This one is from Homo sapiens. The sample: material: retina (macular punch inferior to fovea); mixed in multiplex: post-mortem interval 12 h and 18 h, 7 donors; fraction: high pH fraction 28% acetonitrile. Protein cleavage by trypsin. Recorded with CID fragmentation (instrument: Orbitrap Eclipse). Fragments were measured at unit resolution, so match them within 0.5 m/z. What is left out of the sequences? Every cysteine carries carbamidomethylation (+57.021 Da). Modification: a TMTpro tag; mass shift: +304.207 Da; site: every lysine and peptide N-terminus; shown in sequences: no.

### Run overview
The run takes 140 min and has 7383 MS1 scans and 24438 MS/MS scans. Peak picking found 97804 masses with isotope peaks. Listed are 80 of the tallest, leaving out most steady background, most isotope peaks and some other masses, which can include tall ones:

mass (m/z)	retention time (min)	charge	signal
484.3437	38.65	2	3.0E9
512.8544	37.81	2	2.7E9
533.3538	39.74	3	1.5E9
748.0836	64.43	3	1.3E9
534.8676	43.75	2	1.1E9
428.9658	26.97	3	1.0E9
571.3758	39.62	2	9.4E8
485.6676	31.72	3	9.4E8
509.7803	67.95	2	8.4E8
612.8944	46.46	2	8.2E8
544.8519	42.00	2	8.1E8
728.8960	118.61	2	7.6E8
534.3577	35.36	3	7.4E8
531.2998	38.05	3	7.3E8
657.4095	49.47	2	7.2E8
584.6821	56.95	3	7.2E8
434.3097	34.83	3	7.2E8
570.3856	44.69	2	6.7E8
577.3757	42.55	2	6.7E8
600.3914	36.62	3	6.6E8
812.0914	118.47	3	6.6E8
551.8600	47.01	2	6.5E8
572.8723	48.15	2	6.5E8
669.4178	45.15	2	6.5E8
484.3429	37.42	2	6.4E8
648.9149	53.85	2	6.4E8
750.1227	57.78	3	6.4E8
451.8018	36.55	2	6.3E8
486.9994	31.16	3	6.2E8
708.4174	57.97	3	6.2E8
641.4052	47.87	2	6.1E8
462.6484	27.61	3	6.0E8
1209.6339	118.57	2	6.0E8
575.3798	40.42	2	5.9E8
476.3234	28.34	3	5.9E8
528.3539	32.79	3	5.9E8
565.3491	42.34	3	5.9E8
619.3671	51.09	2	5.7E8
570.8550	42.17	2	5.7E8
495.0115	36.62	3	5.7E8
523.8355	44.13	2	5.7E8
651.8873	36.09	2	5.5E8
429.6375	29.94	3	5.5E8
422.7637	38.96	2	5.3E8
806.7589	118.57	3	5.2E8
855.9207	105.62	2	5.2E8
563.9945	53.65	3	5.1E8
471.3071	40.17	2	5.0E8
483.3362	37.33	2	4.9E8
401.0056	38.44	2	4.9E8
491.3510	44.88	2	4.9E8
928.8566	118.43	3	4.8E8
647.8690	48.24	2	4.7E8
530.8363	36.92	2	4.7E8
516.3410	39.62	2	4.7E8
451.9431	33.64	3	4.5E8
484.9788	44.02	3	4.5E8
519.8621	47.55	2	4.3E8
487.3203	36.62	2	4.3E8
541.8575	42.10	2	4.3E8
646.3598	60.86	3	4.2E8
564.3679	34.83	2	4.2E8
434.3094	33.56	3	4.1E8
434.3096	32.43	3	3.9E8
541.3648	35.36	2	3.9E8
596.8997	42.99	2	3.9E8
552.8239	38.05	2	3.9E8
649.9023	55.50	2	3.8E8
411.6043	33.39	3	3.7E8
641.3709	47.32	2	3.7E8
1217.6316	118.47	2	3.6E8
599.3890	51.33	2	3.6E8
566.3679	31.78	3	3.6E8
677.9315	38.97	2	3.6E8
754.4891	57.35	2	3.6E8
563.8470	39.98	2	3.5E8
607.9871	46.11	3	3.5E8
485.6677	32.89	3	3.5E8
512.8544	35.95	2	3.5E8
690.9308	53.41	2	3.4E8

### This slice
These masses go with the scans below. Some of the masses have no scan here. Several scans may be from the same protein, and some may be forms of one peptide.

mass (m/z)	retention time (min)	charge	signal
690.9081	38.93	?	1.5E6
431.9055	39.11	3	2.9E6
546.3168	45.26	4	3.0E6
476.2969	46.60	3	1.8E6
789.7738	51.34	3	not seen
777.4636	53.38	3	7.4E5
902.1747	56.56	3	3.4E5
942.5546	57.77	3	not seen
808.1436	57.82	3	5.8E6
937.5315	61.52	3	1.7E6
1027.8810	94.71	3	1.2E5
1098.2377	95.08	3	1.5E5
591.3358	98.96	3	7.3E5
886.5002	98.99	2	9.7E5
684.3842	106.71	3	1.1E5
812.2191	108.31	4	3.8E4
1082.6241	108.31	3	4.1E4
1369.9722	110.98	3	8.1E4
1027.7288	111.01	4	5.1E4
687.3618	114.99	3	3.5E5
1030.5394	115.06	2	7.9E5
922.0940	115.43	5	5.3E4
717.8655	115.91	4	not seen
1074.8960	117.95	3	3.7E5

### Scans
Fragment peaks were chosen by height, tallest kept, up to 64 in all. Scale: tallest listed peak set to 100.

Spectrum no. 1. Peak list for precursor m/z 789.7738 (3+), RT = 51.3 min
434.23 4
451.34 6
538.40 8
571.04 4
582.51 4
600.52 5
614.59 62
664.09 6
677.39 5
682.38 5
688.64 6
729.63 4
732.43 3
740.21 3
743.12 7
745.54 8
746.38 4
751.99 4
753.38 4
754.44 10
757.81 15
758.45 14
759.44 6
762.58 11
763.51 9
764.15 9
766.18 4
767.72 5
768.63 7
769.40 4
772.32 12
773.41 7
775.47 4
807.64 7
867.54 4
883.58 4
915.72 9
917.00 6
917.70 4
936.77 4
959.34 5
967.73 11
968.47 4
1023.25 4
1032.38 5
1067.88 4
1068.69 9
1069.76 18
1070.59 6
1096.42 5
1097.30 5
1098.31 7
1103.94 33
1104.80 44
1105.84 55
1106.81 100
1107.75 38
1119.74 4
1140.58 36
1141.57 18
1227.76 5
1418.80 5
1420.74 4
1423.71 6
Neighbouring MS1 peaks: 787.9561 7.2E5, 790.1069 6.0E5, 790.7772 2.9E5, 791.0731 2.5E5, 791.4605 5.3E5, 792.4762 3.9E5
Plausible peptides: {"ETFLKPCESESK": "99%"}
Peak identities: 451.34 (y1) | 538.40 (y2) | 571.04 (y7++) | 614.59 (b5++) | 682.38 (b3) | 743.12 (b7++) | 754.44 (y4) | 807.64 (b8++) | 883.58 (y5) | 915.72 (b10++) | 917.00 (y10++) | 967.73 (y11++) | 1140.58 (y7) | 1141.57 (y7 13C) | 1227.76 (b5)

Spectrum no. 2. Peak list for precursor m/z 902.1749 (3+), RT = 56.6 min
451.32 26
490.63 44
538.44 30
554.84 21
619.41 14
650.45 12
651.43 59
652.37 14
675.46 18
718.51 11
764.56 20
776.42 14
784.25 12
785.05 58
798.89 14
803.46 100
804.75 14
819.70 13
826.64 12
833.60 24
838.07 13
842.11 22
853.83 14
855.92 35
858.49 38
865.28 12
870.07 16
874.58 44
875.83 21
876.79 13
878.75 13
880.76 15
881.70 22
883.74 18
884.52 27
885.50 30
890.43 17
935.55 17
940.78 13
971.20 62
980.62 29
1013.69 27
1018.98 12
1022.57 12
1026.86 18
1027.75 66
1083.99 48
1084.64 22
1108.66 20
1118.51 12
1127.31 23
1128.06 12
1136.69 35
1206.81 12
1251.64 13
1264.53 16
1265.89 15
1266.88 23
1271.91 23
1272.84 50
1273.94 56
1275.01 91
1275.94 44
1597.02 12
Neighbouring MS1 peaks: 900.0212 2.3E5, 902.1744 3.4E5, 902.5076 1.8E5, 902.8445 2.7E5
Plausible peptides: {"KQDQPTFDNSGNILSK": "99%"}
Peak identities: 451.32 (y1) | 538.44 (y2) | 554.84 (b4++) | 651.43 (y3) | 652.37 (y3 13C) | 764.56 (y4) | 776.42 (b8-NH3++ or b8-H2O++) | 785.05 (b8++) | 798.89 (y12++) | 842.11 (b9++) | 885.50 (b10++) | 935.55 (y6) | 971.20 (b12++) | 980.62 (b3) | 1022.57 (y7) | 1027.75 (b13++) | 1083.99 (b14++) | 1108.66 (b4) | 1128.06 (b15++) | 1136.69 (y8) | 1251.64 (y9)

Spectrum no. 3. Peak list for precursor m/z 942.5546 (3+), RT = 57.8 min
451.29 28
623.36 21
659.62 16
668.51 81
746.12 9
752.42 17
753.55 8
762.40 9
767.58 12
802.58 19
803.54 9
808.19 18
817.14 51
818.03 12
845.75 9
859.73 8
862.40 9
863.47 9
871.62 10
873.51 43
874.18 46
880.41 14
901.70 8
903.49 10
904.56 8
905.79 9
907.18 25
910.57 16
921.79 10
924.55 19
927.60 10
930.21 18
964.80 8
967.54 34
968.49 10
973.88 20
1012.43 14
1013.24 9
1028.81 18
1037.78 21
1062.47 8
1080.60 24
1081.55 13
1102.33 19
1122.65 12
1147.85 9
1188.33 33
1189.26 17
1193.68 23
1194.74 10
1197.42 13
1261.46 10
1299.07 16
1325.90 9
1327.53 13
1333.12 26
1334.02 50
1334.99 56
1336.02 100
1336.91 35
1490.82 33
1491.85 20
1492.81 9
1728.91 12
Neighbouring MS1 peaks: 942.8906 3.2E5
Plausible peptides: {"QVGNVTKPTVIISQEGDK": "99%"}
Peak identities: 451.29 (y1) | 623.36 (y3) | 668.51 (b7++) | 746.12 (y11++) | 752.42 (y4) | 753.55 (y4 13C) | 767.58 (b9++) | 802.58 (b5) | 803.54 (b5 13C) | 808.19 (b10-H2O++) | 817.14 (b10++) | 873.51 (b11++) | 880.41 (y5) | 903.49 (b6) | 930.21 (b12++) | 964.80 (b13-H2O++) | 967.54 (y6) | 968.49 (y6 13C) | 973.88 (b13++) | 1028.81 (b14-H2O++) | 1037.78 (b14++) | 1080.60 (y7) | 1081.55 (y7 13C) | 1102.33 (b15++) | 1147.85 (y16++) | 1188.33 (b17++) | 1193.68 (y8) | 1194.74 (y8 13C) | 1197.42 (y17++) | 1336.02 (b7) | 1336.91 (b7 13C) | 1490.82 (y11) | 1491.85 (y11 13C)

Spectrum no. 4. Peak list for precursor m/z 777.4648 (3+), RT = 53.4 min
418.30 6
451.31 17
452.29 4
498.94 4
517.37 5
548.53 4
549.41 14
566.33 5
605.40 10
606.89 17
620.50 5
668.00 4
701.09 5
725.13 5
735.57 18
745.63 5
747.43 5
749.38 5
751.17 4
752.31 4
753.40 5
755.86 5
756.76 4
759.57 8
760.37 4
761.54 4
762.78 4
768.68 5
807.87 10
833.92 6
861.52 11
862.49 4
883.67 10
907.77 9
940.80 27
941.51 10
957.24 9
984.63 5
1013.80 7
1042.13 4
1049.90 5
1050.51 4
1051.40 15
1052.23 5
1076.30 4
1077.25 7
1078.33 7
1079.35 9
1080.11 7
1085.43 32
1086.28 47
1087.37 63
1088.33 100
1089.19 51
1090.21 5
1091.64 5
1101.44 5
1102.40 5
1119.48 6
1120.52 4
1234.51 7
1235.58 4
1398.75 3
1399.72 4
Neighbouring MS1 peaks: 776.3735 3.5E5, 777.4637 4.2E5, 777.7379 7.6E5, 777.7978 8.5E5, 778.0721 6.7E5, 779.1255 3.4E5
Plausible peptides: {"LVTQDTENELKK": "90%"}
Peak identities: 418.30 (b1) | 451.31 (y1) | 452.29 (y1 13C) | 517.37 (b2) | 605.40 (y10+++) | 668.00 (b9++) | 735.57 (y7++) | 861.52 (b5) | 862.49 (b5 13C) | 883.67 (y2) | 907.77 (y10++) | 940.80 (b11++) | 957.24 (y11++) | 1091.64 (b7)

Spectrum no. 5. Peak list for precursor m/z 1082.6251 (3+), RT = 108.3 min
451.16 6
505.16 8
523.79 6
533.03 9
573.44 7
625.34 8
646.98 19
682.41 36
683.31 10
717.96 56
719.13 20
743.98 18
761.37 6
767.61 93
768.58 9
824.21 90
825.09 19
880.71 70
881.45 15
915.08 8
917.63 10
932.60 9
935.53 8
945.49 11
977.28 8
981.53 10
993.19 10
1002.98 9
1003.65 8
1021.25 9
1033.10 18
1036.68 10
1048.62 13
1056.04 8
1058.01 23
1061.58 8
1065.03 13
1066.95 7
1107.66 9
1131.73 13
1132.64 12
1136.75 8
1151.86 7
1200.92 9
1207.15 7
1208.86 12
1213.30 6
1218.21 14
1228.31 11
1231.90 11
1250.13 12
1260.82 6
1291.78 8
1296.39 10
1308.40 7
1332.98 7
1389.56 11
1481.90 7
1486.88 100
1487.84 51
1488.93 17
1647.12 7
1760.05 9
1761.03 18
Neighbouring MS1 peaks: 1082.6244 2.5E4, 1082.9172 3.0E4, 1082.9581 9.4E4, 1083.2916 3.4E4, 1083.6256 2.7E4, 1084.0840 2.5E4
Plausible peptides: {"TVPVFESVEAAVLLPEEPVSQLGVK": "90%"}
Peak identities: 451.16 (y1) | 505.16 (b2) | 533.03 (b7++) | 646.98 (b9++) | 682.41 (b10++) | 717.96 (b11++) | 743.98 (y11++) | 767.61 (b12++) | 824.21 (b13++) | 880.71 (b14++) | 917.63 (y6-H2O) | 935.53 (y6) | 1033.10 (y17-H2O++) | 1036.68 (a7) | 1058.01 (b17++) | 1131.73 (y8) | 1260.82 (y9) | 1389.56 (b24-H2O++ or y10) | 1486.88 (y11) | 1487.84 (y11 13C) | 1647.12 (b13) | 1760.05 (b14)

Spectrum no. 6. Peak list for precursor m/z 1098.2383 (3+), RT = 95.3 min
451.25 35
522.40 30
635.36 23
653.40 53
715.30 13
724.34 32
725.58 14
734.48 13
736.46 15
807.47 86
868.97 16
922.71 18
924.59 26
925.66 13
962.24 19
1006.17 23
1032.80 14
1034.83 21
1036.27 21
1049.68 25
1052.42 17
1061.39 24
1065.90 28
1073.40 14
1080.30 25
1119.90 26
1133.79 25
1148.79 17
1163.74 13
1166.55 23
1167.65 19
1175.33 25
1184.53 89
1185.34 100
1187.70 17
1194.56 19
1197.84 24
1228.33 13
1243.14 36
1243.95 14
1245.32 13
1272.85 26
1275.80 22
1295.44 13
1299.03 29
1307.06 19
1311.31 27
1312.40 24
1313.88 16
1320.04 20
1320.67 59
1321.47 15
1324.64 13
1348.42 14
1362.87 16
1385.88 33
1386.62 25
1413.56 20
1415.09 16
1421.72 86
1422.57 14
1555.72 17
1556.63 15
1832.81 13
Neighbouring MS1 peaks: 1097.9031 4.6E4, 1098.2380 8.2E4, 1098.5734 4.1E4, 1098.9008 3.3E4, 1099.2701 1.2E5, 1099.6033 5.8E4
Plausible peptides: {"QDSTAPSSTSSSDPILDFNISLAMAK as its M+1 isotope": "90%"}
Peak identities: 451.25 (y1) | 522.40 (y2) | 635.36 (b3) | 653.40 (y3) | 724.34 (y4) | 736.46 (b4) | 807.47 (b5) | 868.97 (y13++) | 924.59 (y6) | 925.66 (y6 13C) | 1133.79 (y8-H2O) | 1184.53 (b20++) | 1194.56 (y20++) | 1228.33 (b21++) | 1243.14 (y21++) | 1275.80 (b22-H2O++) | 1311.31 (b23-H2O++) | 1385.88 (b24++) | 1555.72 (b13) | 1556.63 (b13 13C)

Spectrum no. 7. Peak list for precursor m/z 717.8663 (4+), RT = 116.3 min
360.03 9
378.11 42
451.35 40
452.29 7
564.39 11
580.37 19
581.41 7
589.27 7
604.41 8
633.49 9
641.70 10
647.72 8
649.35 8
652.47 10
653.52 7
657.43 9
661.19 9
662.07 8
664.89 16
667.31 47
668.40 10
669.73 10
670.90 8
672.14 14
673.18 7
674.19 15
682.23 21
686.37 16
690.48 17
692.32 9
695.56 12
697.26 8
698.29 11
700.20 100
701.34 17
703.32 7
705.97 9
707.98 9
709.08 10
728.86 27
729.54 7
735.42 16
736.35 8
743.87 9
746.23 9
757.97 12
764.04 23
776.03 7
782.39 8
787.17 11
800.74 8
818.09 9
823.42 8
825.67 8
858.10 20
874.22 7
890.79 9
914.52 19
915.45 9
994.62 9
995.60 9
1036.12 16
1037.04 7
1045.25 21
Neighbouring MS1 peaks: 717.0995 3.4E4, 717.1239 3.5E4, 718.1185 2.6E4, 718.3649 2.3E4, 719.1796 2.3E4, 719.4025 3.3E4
Plausible peptides: not identified

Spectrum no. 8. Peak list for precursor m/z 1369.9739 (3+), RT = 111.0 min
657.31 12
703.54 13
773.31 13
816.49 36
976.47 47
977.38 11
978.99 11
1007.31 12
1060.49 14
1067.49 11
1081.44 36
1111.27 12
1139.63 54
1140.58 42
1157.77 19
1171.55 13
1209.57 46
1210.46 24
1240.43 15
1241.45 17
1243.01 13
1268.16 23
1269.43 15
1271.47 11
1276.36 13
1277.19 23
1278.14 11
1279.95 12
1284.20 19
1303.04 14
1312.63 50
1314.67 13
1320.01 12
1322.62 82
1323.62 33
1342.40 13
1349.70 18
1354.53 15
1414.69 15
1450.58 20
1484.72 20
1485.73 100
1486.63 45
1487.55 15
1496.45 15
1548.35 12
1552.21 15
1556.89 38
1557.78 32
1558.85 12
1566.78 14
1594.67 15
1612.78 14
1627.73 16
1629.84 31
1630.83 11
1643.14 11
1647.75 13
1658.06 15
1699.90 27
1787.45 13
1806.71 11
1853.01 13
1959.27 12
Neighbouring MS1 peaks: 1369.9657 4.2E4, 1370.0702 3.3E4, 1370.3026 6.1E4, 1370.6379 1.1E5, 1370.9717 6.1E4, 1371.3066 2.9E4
Plausible peptides: {"SPLTICYPEYTGSNTYEEAAAYIQCQFEDLNR": "90%"}
Peak identities: 703.54 (b4) | 816.49 (b5) | 976.47 (b6) | 977.38 (b6 13C) | 978.99 (y16++) | 1060.49 (y17++) | 1067.49 (b16-H2O++) | 1081.44 (y8) | 1111.27 (y18++) | 1139.63 (b7) | 1140.58 (b7 13C) | 1209.57 (y9) | 1210.46 (y9 13C) | 1322.62 (y10) | 1323.62 (y10 13C) | 1485.73 (y11) | 1486.63 (y11 13C) | 1556.89 (y12) | 1557.78 (y12 13C) | 1566.78 (y26++) | 1627.73 (y13) | 1629.84 (b11) | 1630.83 (b11 13C) | 1787.45 (b28-H2O++)

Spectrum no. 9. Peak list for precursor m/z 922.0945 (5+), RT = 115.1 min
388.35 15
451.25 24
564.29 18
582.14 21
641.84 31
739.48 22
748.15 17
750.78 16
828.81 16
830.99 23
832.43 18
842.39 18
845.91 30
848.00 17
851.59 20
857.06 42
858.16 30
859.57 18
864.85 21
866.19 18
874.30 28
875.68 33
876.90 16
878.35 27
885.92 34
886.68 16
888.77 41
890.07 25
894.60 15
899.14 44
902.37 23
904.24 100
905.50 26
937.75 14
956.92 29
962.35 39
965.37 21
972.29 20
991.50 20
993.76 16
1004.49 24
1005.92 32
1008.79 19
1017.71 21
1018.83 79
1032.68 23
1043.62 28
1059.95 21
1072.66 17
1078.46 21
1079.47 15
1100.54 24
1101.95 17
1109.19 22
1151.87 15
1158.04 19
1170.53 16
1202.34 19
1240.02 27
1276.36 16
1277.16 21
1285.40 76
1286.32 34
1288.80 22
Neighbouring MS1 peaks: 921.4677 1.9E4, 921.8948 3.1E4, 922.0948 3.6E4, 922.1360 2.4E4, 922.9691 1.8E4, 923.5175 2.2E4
Plausible peptides: {"QLSEIEEEDKLLPTEDQSFNDLAHDVIHWIK as its M+2 isotope": "80%", "none of these": "20%"}
Peak identities: 451.25 (y1) | 564.29 (y2) | 857.06 (y19+++) | 875.68 (b5) | 905.50 (b10++) | 962.35 (b11++) | 1004.49 (b6) | 1018.83 (b12++) | 1240.02 (b16++ or b27+++) | 1285.40 (y19++)

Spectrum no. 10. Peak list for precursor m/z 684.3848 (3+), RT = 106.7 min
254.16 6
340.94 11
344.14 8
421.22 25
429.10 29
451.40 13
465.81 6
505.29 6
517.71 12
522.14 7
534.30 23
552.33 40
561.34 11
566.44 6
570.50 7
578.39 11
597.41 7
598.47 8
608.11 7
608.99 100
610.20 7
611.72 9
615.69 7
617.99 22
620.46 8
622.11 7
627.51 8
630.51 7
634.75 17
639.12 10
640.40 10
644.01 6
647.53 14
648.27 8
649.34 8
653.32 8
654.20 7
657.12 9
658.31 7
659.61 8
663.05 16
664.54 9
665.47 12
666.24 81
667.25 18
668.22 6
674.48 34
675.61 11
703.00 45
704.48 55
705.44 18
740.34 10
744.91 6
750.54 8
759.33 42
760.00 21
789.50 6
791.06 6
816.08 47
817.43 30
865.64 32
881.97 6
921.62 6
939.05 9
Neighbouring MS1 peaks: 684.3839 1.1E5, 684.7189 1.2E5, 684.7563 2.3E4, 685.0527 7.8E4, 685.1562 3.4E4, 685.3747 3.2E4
Plausible peptides: {"DTVEGDLSLLGLLVM[Oxidation]R": "99%"}
Peak identities: 421.22 (y3) | 465.81 (y8++) | 534.30 (y4) | 552.33 (b8-H2O++) | 561.34 (b8++) | 608.99 (b9-H2O++) | 617.99 (b9++) | 620.46 (b3) | 647.53 (y5) | 665.47 (b10-H2O++) | 674.48 (b10++) | 703.00 (b11++) | 704.48 (y6) | 705.44 (y6 13C) | 759.33 (b12++) | 816.08 (b13++) | 817.43 (y7) | 865.64 (b14++) | 921.62 (b6) | 939.05 (b15++)

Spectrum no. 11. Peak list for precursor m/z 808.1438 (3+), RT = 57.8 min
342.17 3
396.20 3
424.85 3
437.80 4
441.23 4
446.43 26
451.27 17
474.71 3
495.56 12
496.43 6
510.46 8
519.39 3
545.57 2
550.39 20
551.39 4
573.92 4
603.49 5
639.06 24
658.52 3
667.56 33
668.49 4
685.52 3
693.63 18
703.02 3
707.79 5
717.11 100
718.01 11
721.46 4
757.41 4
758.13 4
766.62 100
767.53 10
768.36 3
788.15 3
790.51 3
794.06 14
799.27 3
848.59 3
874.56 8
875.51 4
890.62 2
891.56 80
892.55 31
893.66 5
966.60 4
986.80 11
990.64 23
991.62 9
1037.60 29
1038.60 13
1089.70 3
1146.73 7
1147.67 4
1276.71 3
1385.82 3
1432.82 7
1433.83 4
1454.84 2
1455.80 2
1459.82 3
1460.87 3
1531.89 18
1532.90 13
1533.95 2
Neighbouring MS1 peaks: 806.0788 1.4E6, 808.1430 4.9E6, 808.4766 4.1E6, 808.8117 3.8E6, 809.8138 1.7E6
Plausible peptides: {"TTTLSGTAPAAGVVPSR[Deamidated]VK": "90%"}
Peak identities: 446.43 (y5++) | 451.27 (y1) | 550.39 (y2) | 551.39 (y2 13C) | 573.92 (y8++) | 603.49 (b10++) | 639.06 (b11++) | 658.52 (b12-H2O++) | 667.56 (b12++) | 693.63 (y11++) | 717.11 (b13++) | 721.46 (b4) | 757.41 (b14-H2O++) | 766.62 (b14++) | 790.51 (b5-H2O) | 874.56 (y5-NH3) | 875.51 (y5-NH3 13C) | 891.56 (y5) | 892.55 (y5 13C) | 966.60 (b7) | 986.80 (b18++) | 990.64 (y6) | 991.62 (y6 13C) | 1037.60 (b8) | 1038.60 (b8 13C) | 1089.70 (y7) | 1146.73 (y8) | 1147.67 (y8 13C) | 1276.71 (b11) | 1385.82 (y11) | 1432.82 (b13) | 1433.83 (b13 13C) | 1531.89 (b14) | 1532.90 (b14 13C)

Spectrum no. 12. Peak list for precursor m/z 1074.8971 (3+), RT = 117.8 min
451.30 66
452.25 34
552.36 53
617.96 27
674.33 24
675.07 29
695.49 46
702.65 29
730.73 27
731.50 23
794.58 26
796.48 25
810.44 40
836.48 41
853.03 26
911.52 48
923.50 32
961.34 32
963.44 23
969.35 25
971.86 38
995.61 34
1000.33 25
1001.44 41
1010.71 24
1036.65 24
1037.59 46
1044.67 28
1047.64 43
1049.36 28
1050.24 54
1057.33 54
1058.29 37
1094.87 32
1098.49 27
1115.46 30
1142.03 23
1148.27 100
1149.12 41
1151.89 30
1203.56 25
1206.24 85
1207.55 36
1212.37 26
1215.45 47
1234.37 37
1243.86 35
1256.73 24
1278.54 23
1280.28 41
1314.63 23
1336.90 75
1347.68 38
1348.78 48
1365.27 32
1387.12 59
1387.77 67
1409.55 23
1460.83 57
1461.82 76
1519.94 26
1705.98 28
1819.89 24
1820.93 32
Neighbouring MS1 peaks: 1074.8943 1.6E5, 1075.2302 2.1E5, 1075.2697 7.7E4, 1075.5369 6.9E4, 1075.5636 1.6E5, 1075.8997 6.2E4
Plausible peptides: {"FFQSFSDALIDEDPQAALEELTK": "99%"}
Peak identities: 451.30 (y1) | 552.36 (y2) | 617.96 (b8++) | 674.33 (b9++) | 702.65 (y10++) | 794.58 (y4) | 796.48 (b4-H2O) | 853.03 (b12++) | 923.50 (y5) | 961.34 (b5) | 1036.65 (y6) | 1049.36 (b16-H2O++) | 1142.03 (b18-H2O++ or b18-NH3++) | 1206.24 (b19-H2O++) | 1215.45 (b19++) | 1347.68 (b9) | 1387.12 (b22++) | 1460.83 (b10) | 1819.89 (b13) | 1820.93 (b13 13C)

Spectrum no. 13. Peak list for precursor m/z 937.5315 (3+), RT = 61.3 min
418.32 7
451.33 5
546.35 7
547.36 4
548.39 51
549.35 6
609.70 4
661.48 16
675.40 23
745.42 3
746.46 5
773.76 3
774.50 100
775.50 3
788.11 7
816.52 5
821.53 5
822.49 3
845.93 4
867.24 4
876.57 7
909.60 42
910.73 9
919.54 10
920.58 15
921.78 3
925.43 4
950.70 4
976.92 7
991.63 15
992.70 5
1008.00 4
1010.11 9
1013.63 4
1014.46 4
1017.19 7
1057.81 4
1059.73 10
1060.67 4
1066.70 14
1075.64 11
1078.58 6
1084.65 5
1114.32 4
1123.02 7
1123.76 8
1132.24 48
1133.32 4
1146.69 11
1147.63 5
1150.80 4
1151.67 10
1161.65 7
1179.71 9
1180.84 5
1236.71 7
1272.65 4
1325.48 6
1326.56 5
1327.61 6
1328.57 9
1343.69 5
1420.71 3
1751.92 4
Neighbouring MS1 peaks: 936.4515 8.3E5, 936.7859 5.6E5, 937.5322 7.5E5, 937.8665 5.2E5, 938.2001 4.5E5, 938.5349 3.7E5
Plausible peptides: {"TTTAAAVASTGPSSR[Deamidated]SPSTLLPK": "75%", "none of these": "25%"}
Peak identities: 451.33 (y1) | 548.39 (y2) | 549.35 (y2 13C) | 661.48 (y3) | 745.42 (b14-H2O++) | 774.50 (y4) | 775.50 (y4 13C) | 788.11 (y12++) | 816.52 (y13++) | 821.53 (b6) | 822.49 (b6 13C) | 867.24 (y14++) | 876.57 (b16++) | 920.58 (b7) | 991.63 (b8) | 992.70 (b8 13C) | 1010.11 (b19-H2O++) | 1059.73 (y7) | 1066.70 (y19++ or b20-H2O++) | 1075.64 (b20++) | 1078.58 (b9) | 1132.24 (b21++) | 1146.69 (y8) | 1147.63 (y8 13C) | 1151.67 (a10) | 1161.65 (b10-H2O) | 1179.71 (b10) | 1236.71 (b11) | 1420.71 (b13) | 1751.92 (b16)

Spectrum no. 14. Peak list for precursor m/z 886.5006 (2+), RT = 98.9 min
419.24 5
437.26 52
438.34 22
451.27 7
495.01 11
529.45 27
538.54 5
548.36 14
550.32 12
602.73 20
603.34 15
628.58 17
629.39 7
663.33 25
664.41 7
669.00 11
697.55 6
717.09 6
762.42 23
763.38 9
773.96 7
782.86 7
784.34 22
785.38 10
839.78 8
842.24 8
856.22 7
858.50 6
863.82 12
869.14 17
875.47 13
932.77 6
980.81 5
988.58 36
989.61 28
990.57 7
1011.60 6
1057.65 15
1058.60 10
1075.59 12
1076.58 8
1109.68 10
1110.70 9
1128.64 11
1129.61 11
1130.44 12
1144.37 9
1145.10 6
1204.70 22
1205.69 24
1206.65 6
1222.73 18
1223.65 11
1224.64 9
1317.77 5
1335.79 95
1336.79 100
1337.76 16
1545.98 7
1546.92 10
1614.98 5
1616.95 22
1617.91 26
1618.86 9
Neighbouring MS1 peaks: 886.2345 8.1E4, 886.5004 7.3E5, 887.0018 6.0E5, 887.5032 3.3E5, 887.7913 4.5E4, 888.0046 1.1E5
Plausible peptides: {"QDDVLISFLPLAH": "99%"}
Peak identities: 419.24 (y4-H2O) | 437.26 (y4) | 548.36 (b2) | 550.32 (y5) | 663.33 (b3) | 664.41 (b3 13C) | 697.55 (y6) | 762.42 (b4) | 763.38 (b4 13C) | 784.34 (y7) | 785.38 (y7 13C) | 858.50 (b5-NH3) | 875.47 (b5) | 988.58 (b6) | 989.61 (b6 13C) | 1057.65 (b7-H2O) | 1075.59 (b7) | 1076.58 (b7 13C) | 1109.68 (y10) | 1204.70 (b8-H2O) | 1205.69 (b8-NH3) | 1222.73 (b8) | 1223.65 (b8 13C) | 1317.77 (b9-H2O) | 1335.79 (b9) | 1545.98 (b11) | 1616.95 (b12) | 1617.91 (b12 13C)

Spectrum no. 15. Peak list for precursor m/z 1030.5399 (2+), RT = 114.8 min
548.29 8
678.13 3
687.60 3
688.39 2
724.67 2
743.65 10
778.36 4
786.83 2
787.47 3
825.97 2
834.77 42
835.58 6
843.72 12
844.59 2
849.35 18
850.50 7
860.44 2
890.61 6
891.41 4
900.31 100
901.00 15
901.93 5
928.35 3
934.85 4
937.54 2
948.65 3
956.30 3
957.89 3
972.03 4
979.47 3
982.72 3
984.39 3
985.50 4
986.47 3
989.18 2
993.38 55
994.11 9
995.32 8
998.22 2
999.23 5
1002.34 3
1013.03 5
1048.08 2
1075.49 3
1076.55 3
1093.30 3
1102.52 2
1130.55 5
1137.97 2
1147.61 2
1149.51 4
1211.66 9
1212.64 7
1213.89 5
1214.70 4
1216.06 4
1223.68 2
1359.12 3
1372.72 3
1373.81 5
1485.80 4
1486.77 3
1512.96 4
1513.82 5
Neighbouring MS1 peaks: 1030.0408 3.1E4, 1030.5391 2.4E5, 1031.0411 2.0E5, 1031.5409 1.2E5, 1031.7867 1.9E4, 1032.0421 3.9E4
Plausible peptides: {"GADPGM[Oxidation]PEPTVLSLLWG": "90%"}
Peak identities: 548.29 (b3) | 787.47 (y7) | 849.35 (b6) | 850.50 (b6 13C) | 928.35 (b7-H2O) | 985.50 (y9) | 986.47 (y9 13C) | 1075.49 (b8) | 1211.66 (y11) | 1212.64 (y11 13C) | 1372.72 (b11) | 1485.80 (b12) | 1486.77 (b12 13C)

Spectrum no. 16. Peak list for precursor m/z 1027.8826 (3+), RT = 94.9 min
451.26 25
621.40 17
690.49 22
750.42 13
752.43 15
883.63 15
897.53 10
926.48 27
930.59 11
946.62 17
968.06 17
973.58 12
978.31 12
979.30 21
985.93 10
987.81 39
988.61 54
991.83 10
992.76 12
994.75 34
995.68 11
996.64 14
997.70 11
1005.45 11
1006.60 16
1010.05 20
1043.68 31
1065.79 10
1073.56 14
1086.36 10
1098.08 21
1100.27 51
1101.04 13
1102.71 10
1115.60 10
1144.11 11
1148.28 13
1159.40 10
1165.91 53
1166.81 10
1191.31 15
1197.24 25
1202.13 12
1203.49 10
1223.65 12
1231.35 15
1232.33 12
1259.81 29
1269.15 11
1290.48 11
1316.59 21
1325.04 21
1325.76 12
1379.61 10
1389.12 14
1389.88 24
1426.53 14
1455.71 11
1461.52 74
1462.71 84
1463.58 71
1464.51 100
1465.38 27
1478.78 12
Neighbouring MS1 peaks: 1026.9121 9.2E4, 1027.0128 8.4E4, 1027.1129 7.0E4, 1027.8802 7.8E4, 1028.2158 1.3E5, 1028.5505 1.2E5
Plausible peptides: {"EIEMASEERPPAQALEIMMGLK": "99%"}
Peak identities: 451.26 (y1) | 621.40 (y3) | 690.49 (b9++) | 752.43 (y4) | 883.63 (y5 or y21+++) | 979.30 (b15++) | 994.75 (y15++) | 996.64 (y6) | 997.70 (y6 13C) | 1043.68 (b16++) | 1100.27 (b17++) | 1102.71 (y17++) | 1165.91 (b18++) | 1203.49 (y19++) | 1223.65 (b8) | 1231.35 (b19++) | 1325.04 (y21++) | 1379.61 (b9)

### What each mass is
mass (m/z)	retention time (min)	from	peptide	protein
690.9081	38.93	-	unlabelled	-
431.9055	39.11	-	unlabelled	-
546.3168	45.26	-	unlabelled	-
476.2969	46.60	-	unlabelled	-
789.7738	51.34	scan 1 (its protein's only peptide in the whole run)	ETFLKPCESESK	FMN1 (rests on one peptide)
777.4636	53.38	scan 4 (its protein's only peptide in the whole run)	LVTQDTENELKK	STAT5A (or a close relative) (rests on one peptide)
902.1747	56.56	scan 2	KQDQPTFDNSGNILSK	SYNE2
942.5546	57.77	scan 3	QVGNVTKPTVIISQEGDK	FABP7
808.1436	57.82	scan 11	TTTLSGTAPAAGVVPSR[Deamidated]VK	MAP4
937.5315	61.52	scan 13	TTTAAAVASTGPSSR[Deamidated]SPSTLLPK (uncertain)	MAP4, if the peptide is right
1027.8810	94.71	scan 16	EIEMASEERPPAQALEIMMGLK	MAP4
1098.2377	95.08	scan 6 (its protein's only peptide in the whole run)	QDSTAPSSTSSSDPILDFNISLAMAK as its M+1 isotope	NHERF1 (rests on one peptide)
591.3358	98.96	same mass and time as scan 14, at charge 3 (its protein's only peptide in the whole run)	QDDVLISFLPLAH	ACSL6 (rests on one peptide)
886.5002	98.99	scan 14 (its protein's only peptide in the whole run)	QDDVLISFLPLAH	ACSL6 (rests on one peptide)
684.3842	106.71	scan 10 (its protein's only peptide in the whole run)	DTVEGDLSLLGLLVM[Oxidation]R	ATP13A2 (rests on one peptide)
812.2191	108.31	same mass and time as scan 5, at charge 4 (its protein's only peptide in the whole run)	TVPVFESVEAAVLLPEEPVSQLGVK	TBL3 (rests on one peptide)
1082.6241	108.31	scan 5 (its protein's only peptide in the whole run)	TVPVFESVEAAVLLPEEPVSQLGVK	TBL3 (rests on one peptide)
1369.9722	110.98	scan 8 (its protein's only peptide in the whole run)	SPLTICYPEYTGSNTYEEAAAYIQCQFEDLNR	GNAI3 (rests on one peptide)
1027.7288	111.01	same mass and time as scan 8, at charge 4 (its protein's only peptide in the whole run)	SPLTICYPEYTGSNTYEEAAAYIQCQFEDLNR	GNAI3 (rests on one peptide)
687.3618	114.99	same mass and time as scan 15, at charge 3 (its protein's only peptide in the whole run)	GADPGM[Oxidation]PEPTVLSLLWG	TOMM7 (rests on one peptide)
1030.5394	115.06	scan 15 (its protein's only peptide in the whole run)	GADPGM[Oxidation]PEPTVLSLLWG	TOMM7 (rests on one peptide)
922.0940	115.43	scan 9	QLSEIEEEDKLLPTEDQSFNDLAHDVIHWIK as its M+2 isotope (uncertain)	SYNE2, if the peptide is right
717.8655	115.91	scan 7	unlabelled	-
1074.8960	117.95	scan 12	FFQSFSDALIDEDPQAALEELTK	SUGT1

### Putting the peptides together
- Scans 11 and 16: 2 peptides of Microtubule-associated protein 4 (MAP4, P27816). These scans cover residues 225-246 and 872-890 of its 1152 residues. Scan 13 may belong here too.